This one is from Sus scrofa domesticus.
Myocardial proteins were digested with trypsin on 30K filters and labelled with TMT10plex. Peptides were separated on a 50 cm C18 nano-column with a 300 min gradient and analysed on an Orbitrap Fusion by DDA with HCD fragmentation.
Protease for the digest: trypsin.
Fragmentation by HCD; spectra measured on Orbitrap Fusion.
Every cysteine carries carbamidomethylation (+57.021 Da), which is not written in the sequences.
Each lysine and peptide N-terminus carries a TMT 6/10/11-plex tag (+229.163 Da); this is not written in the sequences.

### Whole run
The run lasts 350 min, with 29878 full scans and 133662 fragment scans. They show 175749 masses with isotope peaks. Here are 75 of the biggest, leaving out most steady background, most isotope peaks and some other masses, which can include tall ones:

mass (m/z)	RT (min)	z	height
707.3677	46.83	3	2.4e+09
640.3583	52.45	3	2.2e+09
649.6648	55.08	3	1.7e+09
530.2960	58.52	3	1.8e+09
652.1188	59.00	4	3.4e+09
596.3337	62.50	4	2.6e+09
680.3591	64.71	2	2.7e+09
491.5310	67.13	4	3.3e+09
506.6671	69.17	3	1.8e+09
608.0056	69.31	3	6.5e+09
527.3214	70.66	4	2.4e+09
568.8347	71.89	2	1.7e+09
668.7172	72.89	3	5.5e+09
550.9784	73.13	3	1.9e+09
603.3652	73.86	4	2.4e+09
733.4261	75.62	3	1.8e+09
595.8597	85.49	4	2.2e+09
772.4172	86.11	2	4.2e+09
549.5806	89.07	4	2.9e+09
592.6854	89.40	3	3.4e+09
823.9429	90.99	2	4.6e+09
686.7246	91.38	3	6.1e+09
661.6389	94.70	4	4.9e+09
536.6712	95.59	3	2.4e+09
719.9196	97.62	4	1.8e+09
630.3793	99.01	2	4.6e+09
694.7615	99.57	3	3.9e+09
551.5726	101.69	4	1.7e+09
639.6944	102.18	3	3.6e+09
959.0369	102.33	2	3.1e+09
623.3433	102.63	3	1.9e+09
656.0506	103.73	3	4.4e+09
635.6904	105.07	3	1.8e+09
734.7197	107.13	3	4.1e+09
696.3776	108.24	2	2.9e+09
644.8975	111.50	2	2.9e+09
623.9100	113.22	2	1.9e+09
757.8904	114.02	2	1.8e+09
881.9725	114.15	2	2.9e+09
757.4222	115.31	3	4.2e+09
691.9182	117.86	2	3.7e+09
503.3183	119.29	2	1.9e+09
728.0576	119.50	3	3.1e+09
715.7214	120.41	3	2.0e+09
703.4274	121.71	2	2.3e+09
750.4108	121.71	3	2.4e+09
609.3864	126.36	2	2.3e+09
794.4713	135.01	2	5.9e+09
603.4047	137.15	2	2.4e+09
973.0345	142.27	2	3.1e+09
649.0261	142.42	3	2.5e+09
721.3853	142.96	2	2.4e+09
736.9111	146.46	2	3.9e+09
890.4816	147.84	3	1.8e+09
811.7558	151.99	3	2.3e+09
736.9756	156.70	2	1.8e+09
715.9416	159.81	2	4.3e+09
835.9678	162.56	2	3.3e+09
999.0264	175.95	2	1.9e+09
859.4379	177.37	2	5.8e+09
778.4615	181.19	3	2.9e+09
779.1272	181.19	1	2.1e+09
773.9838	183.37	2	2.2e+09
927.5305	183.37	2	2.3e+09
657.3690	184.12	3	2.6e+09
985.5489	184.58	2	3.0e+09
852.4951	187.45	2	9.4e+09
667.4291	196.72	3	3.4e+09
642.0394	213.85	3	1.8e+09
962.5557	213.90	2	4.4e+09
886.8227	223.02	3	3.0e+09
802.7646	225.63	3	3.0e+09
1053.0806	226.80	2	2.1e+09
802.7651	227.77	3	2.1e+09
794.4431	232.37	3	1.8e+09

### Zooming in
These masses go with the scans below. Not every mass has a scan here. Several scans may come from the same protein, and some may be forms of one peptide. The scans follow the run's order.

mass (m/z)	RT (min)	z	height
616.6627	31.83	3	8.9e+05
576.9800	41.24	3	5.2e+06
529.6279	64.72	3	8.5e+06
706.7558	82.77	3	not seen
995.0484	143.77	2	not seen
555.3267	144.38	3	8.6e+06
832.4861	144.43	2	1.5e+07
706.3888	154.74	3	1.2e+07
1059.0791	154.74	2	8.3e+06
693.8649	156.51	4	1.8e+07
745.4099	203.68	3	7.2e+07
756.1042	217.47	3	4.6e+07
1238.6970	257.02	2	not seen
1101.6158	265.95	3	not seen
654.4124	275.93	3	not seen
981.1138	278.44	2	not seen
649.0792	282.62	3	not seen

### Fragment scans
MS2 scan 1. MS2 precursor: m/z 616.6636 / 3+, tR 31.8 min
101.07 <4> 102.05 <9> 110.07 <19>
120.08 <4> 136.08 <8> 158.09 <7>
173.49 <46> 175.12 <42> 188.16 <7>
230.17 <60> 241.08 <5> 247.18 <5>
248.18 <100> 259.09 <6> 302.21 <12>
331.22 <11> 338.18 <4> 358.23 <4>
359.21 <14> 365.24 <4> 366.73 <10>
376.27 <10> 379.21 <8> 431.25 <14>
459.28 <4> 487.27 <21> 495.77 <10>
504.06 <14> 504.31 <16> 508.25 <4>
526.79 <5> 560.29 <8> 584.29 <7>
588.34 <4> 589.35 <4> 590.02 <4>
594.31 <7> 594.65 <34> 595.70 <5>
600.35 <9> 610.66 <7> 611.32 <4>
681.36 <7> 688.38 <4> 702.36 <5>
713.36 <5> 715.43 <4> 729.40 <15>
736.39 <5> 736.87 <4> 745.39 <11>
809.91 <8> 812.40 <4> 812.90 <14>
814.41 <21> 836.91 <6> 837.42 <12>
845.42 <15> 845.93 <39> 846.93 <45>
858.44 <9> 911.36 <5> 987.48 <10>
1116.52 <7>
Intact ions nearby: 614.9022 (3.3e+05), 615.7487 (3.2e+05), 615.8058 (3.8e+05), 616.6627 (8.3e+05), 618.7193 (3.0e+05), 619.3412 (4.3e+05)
Proposed sequence: EQLEEEEEAKR (prob. 0.99)
Peak identities: 175.12 = y1 | 302.21 = y3++ | 366.73 = y4++ | 431.25 = y5++ | 495.77 = y6++ | 560.29 = y7++ | 681.36 = y9++ | 745.39 = y10++ | 359.21 = b1 | 487.27 = b2 | 600.35 = b3 | 729.40 = b4 | 858.44 = b5 | 987.48 = b6 | 1116.52 = b7 | 158.09 = y1-NH3 | 715.43 = y4-NH3 | 736.39 = y10-H2O++ | 736.87 = y10-NH3++ | 331.22 = a1 | 459.28 = a2 | 610.66 = p-H2O+++ | 101.07 = imm(Q) | 102.05 = imm(E) | 230.17 = whole tag

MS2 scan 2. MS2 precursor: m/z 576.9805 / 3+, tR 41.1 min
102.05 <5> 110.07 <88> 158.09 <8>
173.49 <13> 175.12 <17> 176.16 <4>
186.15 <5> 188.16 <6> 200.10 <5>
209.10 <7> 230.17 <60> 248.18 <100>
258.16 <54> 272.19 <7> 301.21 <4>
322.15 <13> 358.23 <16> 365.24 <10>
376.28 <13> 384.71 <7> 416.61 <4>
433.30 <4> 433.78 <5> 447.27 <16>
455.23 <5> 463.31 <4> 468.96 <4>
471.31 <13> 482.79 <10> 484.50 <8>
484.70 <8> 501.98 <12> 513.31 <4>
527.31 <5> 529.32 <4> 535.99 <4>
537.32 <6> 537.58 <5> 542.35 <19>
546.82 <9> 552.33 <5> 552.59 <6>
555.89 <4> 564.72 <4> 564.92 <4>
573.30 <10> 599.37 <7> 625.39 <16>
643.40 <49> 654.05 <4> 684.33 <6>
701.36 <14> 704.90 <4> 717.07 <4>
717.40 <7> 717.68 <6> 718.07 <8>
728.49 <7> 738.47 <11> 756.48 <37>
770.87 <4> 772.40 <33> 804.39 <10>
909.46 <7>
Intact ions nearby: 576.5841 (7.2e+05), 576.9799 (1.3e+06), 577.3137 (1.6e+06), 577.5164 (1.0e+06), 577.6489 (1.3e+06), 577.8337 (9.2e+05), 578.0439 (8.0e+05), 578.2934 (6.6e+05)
Proposed sequence: QIATLHAQVTDM[+15.9949]R (prob. 0.99)
Peak identities: 175.12 = y1 | 322.15 = y2 | 358.23 = b1 | 471.31 = b2 | 542.35 = b3 | 643.40 = b4 | 756.48 = b5 | 447.27 = b6++ | 482.79 = b7++ | 546.82 = b8++ | 158.09 = y1-NH3 | 258.16 = y2-CH4SO | 573.30 = y5-CH4SO | 701.36 = y6-CH4SO | 772.40 = y7-CH4SO | 909.46 = y8-CH4SO | 625.39 = b4-H2O | 738.47 = b5-H2O | 728.49 = a5 | 110.07 = imm(H) | 230.17 = whole tag

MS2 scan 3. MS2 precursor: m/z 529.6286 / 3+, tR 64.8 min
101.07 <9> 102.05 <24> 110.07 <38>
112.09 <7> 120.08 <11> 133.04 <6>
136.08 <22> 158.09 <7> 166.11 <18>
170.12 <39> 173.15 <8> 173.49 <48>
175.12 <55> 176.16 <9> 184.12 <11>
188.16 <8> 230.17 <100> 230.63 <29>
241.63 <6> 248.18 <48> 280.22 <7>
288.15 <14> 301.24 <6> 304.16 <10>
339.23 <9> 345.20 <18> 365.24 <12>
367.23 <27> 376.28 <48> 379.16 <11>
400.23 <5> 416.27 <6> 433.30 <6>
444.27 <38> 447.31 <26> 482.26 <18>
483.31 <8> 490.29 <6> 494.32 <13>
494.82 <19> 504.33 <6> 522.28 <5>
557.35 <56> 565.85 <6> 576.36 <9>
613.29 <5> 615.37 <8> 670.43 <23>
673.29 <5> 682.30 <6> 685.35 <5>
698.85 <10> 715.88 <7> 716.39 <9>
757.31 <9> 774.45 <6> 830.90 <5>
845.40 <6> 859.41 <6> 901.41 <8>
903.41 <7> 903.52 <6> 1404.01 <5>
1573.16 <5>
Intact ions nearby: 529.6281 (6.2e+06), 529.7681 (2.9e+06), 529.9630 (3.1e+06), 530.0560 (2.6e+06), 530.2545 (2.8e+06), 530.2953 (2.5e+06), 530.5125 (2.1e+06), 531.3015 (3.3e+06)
Proposed sequence: DVLLQVDDERR (prob. 0.99)
Peak identities: 175.12 = y1 | 166.11 = y2++ | 230.63 = y3++ | 288.15 = y4++ | 345.20 = b1 | 444.27 = b2 | 557.35 = b3 | 670.43 = b4 | 158.09 = y1-NH3 | 673.29 = y5-NH3 | 416.27 = a2 | 101.07 = imm(Q) | 102.05 = imm(E) | 112.09 = imm(R-NH3) | 230.17 = whole tag

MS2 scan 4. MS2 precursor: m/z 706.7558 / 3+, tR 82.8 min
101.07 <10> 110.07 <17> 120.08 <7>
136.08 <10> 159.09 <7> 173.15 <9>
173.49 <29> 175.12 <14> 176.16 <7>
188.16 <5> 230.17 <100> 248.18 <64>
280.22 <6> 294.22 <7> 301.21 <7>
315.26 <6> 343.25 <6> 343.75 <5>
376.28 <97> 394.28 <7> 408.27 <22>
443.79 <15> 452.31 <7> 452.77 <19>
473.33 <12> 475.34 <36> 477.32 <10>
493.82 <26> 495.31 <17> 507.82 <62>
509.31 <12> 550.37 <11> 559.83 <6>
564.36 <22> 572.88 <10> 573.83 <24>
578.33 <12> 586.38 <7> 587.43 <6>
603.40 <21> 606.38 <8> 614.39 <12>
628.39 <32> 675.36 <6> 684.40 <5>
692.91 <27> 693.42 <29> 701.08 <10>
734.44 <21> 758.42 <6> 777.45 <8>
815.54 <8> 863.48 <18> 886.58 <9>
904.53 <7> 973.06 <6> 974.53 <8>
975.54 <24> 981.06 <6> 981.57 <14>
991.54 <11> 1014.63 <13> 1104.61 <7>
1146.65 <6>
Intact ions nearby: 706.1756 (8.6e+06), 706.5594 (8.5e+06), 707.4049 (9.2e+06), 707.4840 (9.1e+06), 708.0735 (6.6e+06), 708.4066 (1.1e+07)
Proposed sequence: KVEAQLQEMQVK (prob. 0.99)
Peak identities: 376.28 = y1 | 475.34 = y2 | 603.40 = y3 | 734.44 = y4 | 863.48 = y5 | 991.54 = y6 | 587.43 = b1 | 294.22 = b1++ | 343.75 = b2++ | 815.54 = b3 | 408.27 = b3++ | 886.58 = b4 | 443.79 = b4++ | 1014.63 = b5 | 507.82 = b5++ | 564.36 = b6++ | 628.39 = b7++ | 692.91 = b8++ | 586.38 = y3-NH3 | 684.40 = b8-NH3++ | 701.08 = p-NH3+++ | 101.07 = imm(Q) | 230.17 = whole tag | 693.42 = b8++ isotope

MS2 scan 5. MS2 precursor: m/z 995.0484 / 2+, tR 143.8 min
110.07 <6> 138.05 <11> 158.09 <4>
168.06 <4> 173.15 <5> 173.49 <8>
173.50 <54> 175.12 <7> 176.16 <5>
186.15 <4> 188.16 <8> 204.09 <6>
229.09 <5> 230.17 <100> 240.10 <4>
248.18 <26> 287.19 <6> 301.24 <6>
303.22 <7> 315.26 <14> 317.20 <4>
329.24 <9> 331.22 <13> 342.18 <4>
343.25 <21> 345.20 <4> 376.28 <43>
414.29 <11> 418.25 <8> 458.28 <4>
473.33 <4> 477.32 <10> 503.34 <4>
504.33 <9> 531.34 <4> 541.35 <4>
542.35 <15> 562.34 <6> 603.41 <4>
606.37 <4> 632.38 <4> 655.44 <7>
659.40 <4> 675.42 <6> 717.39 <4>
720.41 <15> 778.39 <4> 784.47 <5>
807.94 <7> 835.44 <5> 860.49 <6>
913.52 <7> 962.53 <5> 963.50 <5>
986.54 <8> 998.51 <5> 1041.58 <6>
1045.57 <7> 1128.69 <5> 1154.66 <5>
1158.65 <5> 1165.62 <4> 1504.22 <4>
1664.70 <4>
Proposed sequence: IAQLEEQLDNETK (prob. 0.99)
Peak identities: 376.28 = y1 | 477.32 = y2 | 606.37 = y3 | 720.41 = y4 | 835.44 = y5 | 343.25 = b1 | 414.29 = b2 | 542.35 = b3 | 655.44 = b4 | 784.47 = b5 | 913.52 = b6 | 1041.58 = b7 | 1154.66 = b8 | 315.26 = a1 | 986.54 = p-NH3++ | 230.17 = whole tag

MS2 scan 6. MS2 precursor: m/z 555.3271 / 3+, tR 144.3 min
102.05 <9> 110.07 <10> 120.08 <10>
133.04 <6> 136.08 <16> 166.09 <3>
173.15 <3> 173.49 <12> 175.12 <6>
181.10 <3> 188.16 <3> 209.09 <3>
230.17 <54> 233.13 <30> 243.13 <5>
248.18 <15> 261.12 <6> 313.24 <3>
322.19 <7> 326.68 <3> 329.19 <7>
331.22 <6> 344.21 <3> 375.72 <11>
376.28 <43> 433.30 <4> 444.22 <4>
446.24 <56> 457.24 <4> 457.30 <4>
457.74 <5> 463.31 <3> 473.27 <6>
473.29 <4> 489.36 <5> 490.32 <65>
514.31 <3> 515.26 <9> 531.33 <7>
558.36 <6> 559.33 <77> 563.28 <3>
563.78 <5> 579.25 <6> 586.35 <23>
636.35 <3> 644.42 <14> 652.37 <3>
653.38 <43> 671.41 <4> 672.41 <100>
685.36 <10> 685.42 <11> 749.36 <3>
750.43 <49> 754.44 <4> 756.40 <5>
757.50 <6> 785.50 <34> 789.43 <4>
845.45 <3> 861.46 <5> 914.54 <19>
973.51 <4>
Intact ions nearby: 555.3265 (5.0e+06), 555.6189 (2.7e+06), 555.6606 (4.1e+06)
Proposed sequence: TDLLLEPYNK (prob. 0.99)
Peak identities: 376.28 = y1 | 490.32 = y2 | 653.38 = y3 | 750.43 = y4 | 375.72 = y4++ | 331.22 = b1 | 446.24 = b2 | 559.33 = b3 | 672.41 = b4 | 785.50 = b5 | 914.54 = b6 | 473.29 = y2-NH3 | 636.35 = y3-NH3 | 861.46 = y5-H2O | 531.33 = a3 | 644.42 = a4 | 757.50 = a5 | 233.13 = int. PY-CO | 243.13 = int. LE | 261.12 = int. PY | 102.05 = imm(E) | 136.08 = imm(Y) | 230.17 = whole tag

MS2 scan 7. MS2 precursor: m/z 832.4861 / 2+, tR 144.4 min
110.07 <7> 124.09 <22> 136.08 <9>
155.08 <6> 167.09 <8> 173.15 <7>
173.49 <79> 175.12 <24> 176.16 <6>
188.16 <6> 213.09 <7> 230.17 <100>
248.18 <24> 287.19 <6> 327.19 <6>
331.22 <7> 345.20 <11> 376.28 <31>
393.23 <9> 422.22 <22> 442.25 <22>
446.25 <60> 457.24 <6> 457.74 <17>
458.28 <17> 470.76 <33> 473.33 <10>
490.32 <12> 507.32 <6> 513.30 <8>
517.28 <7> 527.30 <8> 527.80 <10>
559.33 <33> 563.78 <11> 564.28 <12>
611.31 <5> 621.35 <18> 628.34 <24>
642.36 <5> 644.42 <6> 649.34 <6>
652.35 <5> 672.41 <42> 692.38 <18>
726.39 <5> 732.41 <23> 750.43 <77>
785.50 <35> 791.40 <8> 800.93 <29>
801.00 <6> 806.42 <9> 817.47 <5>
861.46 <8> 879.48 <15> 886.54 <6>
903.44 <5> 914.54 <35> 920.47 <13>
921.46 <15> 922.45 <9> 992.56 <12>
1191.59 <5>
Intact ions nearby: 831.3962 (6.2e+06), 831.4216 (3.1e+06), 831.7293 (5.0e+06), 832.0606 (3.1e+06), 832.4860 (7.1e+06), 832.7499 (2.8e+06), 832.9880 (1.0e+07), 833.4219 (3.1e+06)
The same neutral mass as scan 6, in a different charge state and at about the same time. The peaks in common include scan 6's b2, b3, b4, b5, b6, y1, y2 and y4.
Proposed sequence: TDLLLEPYNK (prob. 0.99)
Peak identities: 376.28 = y1 | 490.32 = y2 | 750.43 = y4 | 879.48 = y5 | 992.56 = y6 | 331.22 = b1 | 446.25 = b2 | 559.33 = b3 | 672.41 = b4 | 785.50 = b5 | 914.54 = b6 | 861.46 = y5-H2O | 644.42 = a4 | 886.54 = a6 | 136.08 = imm(Y) | 230.17 = whole tag

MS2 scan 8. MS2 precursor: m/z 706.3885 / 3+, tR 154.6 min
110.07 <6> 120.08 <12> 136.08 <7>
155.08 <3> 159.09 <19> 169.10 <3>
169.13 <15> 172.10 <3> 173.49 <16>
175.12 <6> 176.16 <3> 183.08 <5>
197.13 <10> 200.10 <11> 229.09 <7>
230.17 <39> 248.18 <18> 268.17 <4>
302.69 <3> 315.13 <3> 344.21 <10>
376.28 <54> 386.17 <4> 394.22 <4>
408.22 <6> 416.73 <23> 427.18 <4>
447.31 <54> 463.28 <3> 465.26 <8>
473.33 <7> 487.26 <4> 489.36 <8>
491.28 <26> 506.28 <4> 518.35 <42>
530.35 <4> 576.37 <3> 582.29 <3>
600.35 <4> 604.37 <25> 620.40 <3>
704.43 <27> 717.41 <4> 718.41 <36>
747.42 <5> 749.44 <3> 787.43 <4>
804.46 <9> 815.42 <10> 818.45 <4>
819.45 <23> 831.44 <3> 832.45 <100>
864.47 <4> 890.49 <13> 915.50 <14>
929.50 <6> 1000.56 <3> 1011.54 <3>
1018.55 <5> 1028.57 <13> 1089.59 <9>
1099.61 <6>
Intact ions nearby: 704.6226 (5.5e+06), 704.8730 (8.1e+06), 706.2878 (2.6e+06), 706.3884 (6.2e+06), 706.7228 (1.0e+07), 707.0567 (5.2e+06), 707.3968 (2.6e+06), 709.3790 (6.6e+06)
Proposed sequence: NFINNPVAQADWAAK (prob. 0.99)
Peak identities: 376.28 = y1 | 447.31 = y2 | 518.35 = y3 | 704.43 = y4 | 819.45 = y5 | 890.49 = y6 | 1018.55 = y7 | 1089.59 = y8 | 344.21 = b1 | 491.28 = b2 | 604.37 = b3 | 718.41 = b4 | 832.45 = b5 | 929.50 = b6 | 1028.57 = b7 | 1099.61 = b8 | 815.42 = b5-NH3 | 1011.54 = b7-NH3 | 463.28 = a2 | 576.37 = a3 | 804.46 = a5 | 169.13 = int. PV-CO | 197.13 = int. PV | 200.10 = int. AQ | 229.09 = int. NN | 268.17 = int. PVA | 315.13 = int. QAD | 386.17 = int. AQAD | 582.29 = int. PVAQAD | 120.08 = imm(F) | 159.09 = imm(W) | 230.17 = whole tag

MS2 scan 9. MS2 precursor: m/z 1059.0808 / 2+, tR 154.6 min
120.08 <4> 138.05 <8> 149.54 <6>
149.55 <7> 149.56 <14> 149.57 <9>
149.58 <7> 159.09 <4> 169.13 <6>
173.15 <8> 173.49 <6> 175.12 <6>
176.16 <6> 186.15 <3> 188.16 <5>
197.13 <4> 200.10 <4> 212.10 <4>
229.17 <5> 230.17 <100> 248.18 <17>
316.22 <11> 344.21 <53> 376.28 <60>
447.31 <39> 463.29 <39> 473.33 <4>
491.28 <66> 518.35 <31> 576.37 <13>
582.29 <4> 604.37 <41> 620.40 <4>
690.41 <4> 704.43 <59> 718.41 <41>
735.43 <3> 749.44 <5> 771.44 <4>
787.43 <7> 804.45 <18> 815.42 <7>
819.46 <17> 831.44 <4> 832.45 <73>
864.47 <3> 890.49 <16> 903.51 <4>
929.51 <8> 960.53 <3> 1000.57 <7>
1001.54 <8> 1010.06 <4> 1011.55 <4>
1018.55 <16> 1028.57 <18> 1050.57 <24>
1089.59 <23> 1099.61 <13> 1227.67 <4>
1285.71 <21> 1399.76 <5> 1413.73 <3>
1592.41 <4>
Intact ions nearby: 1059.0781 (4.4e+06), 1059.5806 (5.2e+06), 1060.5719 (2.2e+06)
Same neutral mass as scan 8, at another charge and at about the same time. Shared peaks include that scan's y1, y2, y3, y4, y5, y6, y7 and y8.
Proposed sequence: NFINNPVAQADWAAK (prob. 0.99)
Peak identities: 376.28 = y1 | 447.31 = y2 | 518.35 = y3 | 704.43 = y4 | 819.46 = y5 | 890.49 = y6 | 1018.55 = y7 | 1089.59 = y8 | 1285.71 = y10 | 1399.76 = y11 | 344.21 = b1 | 491.28 = b2 | 604.37 = b3 | 718.41 = b4 | 832.45 = b5 | 929.51 = b6 | 1028.57 = b7 | 1099.61 = b8 | 1227.67 = b9 | 1413.73 = b11 | 815.42 = b5-NH3 | 1011.55 = b7-NH3 | 316.22 = a1 | 463.29 = a2 | 576.37 = a3 | 690.41 = a4 | 804.45 = a5 | 1050.57 = p-NH3++ | 169.13 = int. PV-CO | 197.13 = int. PV | 200.10 = int. AQ | 212.10 = int. NP | 582.29 = int. PVAQAD | 120.08 = imm(F) | 159.09 = imm(W) | 230.17 = whole tag

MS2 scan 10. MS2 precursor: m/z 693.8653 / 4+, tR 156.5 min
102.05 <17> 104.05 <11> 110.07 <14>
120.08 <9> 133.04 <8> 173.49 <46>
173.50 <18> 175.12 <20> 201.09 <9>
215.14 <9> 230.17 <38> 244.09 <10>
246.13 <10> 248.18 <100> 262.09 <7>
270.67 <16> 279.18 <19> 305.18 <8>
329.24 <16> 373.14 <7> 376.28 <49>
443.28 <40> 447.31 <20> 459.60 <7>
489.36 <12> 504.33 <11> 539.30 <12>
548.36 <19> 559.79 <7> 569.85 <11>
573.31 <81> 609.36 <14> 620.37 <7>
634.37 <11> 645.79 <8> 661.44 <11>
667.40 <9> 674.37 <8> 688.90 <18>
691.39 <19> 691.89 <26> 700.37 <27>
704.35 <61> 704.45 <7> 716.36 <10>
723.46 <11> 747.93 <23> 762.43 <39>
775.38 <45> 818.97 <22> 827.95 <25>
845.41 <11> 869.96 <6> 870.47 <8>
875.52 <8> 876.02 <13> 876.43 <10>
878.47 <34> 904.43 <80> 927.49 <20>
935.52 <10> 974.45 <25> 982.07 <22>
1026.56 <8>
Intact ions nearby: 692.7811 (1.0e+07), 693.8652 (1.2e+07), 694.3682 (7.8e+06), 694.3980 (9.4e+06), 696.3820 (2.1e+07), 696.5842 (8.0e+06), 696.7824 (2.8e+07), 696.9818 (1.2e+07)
Proposed sequence: VEDMAELTCLNEAS[+27.9949]VLHNLK (prob. 0.80)
Peak identities: 376.28 = y1 | 489.36 = y2 | 569.85 = y8++ | 634.37 = y9++ | 691.39 = y10++ | 747.93 = y11++ | 827.95 = y12++ | 878.47 = y13++ | 329.24 = b1 | 573.31 = b3 | 704.35 = b4 | 775.38 = b5 | 904.43 = b6 | 876.43 = a6 | 102.05 = imm(E) | 104.05 = imm(M) | 110.07 = imm(H) | 133.04 = imm(C(cam)) | 230.17 = whole tag | 691.89 = y10++ isotope

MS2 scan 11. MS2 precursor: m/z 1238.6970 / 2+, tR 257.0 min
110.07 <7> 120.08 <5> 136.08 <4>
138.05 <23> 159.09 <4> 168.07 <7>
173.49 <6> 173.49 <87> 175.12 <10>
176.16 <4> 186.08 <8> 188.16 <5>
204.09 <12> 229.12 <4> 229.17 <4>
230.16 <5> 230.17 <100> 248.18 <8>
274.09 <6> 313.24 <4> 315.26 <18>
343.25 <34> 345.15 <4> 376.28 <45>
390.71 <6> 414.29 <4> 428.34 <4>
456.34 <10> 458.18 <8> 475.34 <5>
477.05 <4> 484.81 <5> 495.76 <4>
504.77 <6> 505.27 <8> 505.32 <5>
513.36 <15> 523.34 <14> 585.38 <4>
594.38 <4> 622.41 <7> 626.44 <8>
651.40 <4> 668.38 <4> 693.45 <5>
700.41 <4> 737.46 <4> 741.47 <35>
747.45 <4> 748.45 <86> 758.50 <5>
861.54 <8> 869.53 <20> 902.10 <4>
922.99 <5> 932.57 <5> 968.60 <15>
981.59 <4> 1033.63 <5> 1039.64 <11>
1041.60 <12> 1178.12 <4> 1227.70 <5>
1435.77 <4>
Proposed sequence: IIGLDQVAGMSETALPGAFK (prob. 0.99)
Peak identities: 376.28 = y1 | 523.34 = y2 | 594.38 = y3 | 651.40 = y4 | 748.45 = y5 | 861.54 = y6 | 932.57 = y7 | 1033.63 = y8 | 343.25 = b1 | 456.34 = b2 | 513.36 = b3 | 626.44 = b4 | 741.47 = b5 | 869.53 = b6 | 968.60 = b7 | 1039.64 = b8 | 1227.70 = b10 | 315.26 = a1 | 428.34 = a2 | 229.12 = int. LD | 120.08 = imm(F) | 230.17 = whole tag

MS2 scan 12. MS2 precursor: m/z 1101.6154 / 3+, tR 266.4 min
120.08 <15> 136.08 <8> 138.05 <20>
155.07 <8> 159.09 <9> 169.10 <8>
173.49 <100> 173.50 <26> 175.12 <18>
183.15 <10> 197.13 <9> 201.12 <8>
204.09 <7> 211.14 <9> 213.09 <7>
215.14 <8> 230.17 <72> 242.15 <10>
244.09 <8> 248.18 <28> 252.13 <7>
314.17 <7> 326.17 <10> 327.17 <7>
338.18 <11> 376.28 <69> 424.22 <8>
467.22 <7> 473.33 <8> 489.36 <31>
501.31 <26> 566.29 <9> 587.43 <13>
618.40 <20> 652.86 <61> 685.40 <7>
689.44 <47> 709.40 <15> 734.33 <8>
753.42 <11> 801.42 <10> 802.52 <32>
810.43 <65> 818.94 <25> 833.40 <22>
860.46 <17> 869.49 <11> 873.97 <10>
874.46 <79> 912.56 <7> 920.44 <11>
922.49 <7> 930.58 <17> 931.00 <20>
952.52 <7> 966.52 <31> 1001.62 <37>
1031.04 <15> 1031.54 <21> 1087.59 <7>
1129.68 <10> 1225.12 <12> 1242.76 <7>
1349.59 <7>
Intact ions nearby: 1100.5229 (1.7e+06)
Proposed sequence: KLEGDSTDLSDQIAELQAQIAELK (prob. 0.99)
Peak identities: 376.28 = y1 | 489.36 = y2 | 618.40 = y3 | 689.44 = y4 | 802.52 = y5 | 930.58 = y6 | 1129.68 = y8 | 1242.76 = y9 | 587.43 = b1 | 501.31 = b5++ | 652.86 = b8++ | 709.40 = b9++ | 810.43 = b11++ | 874.46 = b12++ | 931.00 = b13++ | 966.52 = b14++ | 1031.04 = b15++ | 1087.59 = b16++ | 801.42 = b11-H2O++ | 922.49 = b13-NH3++ | 201.12 = int. LS | 242.15 = int. QI | 244.09 = int. DQ | 314.17 = int. IAE | 230.17 = whole tag | 1031.54 = b15++ isotope

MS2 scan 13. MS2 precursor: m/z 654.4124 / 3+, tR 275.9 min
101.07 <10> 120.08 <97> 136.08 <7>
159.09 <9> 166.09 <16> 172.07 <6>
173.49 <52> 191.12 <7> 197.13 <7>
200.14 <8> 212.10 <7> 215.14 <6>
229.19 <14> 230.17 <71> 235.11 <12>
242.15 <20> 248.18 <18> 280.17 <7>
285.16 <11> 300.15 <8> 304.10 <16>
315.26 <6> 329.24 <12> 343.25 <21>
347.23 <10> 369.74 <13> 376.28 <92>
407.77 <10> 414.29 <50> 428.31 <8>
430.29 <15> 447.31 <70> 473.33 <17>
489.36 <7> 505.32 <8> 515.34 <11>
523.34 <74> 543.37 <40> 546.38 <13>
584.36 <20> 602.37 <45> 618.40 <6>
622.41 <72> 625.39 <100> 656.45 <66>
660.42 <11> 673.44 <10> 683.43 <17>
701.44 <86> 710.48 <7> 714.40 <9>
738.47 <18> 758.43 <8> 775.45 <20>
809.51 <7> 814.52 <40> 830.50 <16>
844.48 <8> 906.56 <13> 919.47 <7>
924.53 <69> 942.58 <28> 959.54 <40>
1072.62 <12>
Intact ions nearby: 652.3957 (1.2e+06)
Proposed sequence: VVSSVLQLGNIVFK (prob. 0.99)
Peak identities: 376.28 = y1 | 523.34 = y2 | 622.41 = y3 | 906.56 = y6 | 329.24 = b1 | 428.31 = b2 | 515.34 = b3 | 602.37 = b4 | 701.44 = b5 | 814.52 = b6 | 942.58 = b7 | 584.36 = b4-H2O | 683.43 = b5-H2O | 673.44 = a5 | 285.16 = int. LGN | 101.07 = imm(Q) | 120.08 = imm(F) | 230.17 = whole tag

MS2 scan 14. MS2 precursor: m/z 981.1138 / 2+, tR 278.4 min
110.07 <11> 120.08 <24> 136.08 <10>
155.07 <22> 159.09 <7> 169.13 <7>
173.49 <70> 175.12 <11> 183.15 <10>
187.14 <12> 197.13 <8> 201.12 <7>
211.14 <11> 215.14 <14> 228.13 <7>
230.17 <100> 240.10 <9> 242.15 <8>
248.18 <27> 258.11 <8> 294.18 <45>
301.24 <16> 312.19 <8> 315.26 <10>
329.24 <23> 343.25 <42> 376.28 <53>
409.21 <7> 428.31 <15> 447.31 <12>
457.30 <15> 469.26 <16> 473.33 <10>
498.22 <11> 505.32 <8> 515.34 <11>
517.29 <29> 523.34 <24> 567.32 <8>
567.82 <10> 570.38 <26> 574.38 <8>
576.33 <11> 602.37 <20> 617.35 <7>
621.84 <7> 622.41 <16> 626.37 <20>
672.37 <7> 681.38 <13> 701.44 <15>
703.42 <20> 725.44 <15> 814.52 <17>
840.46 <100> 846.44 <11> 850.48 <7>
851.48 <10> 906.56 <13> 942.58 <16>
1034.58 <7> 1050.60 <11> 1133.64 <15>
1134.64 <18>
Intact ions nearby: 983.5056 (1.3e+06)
The same neutral mass as scan 13, in a different charge state, but 3 min later. Shared peaks include that scan's b4, b5, b6, b7, y1, y2, y3 and y6.
Proposed sequence: VVSSVLQLGNIVFK (prob. 0.99)
Peak identities: 376.28 = y1 | 523.34 = y2 | 622.41 = y3 | 906.56 = y6 | 329.24 = b1 | 428.31 = b2 | 515.34 = b3 | 602.37 = b4 | 701.44 = b5 | 814.52 = b6 | 942.58 = b7 | 301.24 = a1 | 574.38 = a4 | 120.08 = imm(F) | 230.17 = whole tag

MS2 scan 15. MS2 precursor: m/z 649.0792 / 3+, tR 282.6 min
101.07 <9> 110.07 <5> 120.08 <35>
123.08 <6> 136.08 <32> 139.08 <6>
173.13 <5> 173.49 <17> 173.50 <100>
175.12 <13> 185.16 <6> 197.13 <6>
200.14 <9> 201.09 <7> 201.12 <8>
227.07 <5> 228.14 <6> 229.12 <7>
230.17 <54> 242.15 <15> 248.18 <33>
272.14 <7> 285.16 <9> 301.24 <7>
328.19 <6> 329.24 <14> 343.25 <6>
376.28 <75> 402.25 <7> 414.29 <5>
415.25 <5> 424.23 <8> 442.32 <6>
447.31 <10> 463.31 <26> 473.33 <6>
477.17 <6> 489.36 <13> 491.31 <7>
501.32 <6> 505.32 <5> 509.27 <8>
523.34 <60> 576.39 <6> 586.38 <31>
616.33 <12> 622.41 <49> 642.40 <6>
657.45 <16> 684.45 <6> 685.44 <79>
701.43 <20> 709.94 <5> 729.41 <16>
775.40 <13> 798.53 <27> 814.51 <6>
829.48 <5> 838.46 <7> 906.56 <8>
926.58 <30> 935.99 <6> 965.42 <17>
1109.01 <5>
Proposed sequence: VISGVLQLGNIVFK (prob. 0.99)
Peak identities: 376.28 = y1 | 523.34 = y2 | 622.41 = y3 | 906.56 = y6 | 329.24 = b1 | 442.32 = b2 | 586.38 = b4 | 685.44 = b5 | 798.53 = b6 | 926.58 = b7 | 301.24 = a1 | 657.45 = a5 | 285.16 = int. LGN | 101.07 = imm(Q) | 120.08 = imm(F) | 230.17 = whole tag

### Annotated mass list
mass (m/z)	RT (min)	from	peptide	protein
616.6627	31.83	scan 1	EQLEEEEEAKR	Myosin-9 (A0A480TYA2)
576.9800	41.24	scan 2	QIATLHAQVTDM[+15.9949]R	Myosin-9 (A0A480TYA2)
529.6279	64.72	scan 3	DVLLQVDDERR	Myosin-9 (A0A480TYA2)
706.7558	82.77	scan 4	KVEAQLQEMQVK	Myosin-9 (A0A480TYA2)
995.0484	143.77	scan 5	IAQLEEQLDNETK	Myosin-9 (A0A480TYA2)
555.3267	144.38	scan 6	TDLLLEPYNK	Myosin-9 (A0A480TYA2)
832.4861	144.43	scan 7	TDLLLEPYNK	Myosin-9 (A0A480TYA2)
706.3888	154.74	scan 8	NFINNPVAQADWAAK	a variant or close relative of Myosin-9 (A0A480TYA2)
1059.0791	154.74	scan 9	NFINNPVAQADWAAK	a variant or close relative of Myosin-9 (A0A480TYA2)
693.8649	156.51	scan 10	VEDMAELTCLNEAS[+27.9949]VLHNLK (uncertain)	Myosin-9 (A0A480TYA2), if the peptide is right
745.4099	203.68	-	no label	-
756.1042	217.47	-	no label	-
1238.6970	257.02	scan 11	IIGLDQVAGMSETALPGAFK	Myosin-9 (A0A480TYA2)
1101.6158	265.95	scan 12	KLEGDSTDLSDQIAELQAQIAELK	Myosin-9 (A0A480TYA2)
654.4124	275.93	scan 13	VVSSVLQLGNIVFK	a variant or close relative of Myosin-9 (A0A480TYA2)
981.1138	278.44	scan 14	VVSSVLQLGNIVFK	a variant or close relative of Myosin-9 (A0A480TYA2)
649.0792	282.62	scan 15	VISGVLQLGNIVFK	Myosin-9 (A0A480TYA2)

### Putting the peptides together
- Scans 1, 2, 3, 4, 5, 6, 7, 8, 9, 11, 12, 13, 14 and 15: 11 peptides of Myosin-9 (A0A480TYA2) or of its close relatives. Scan 10 may belong here too.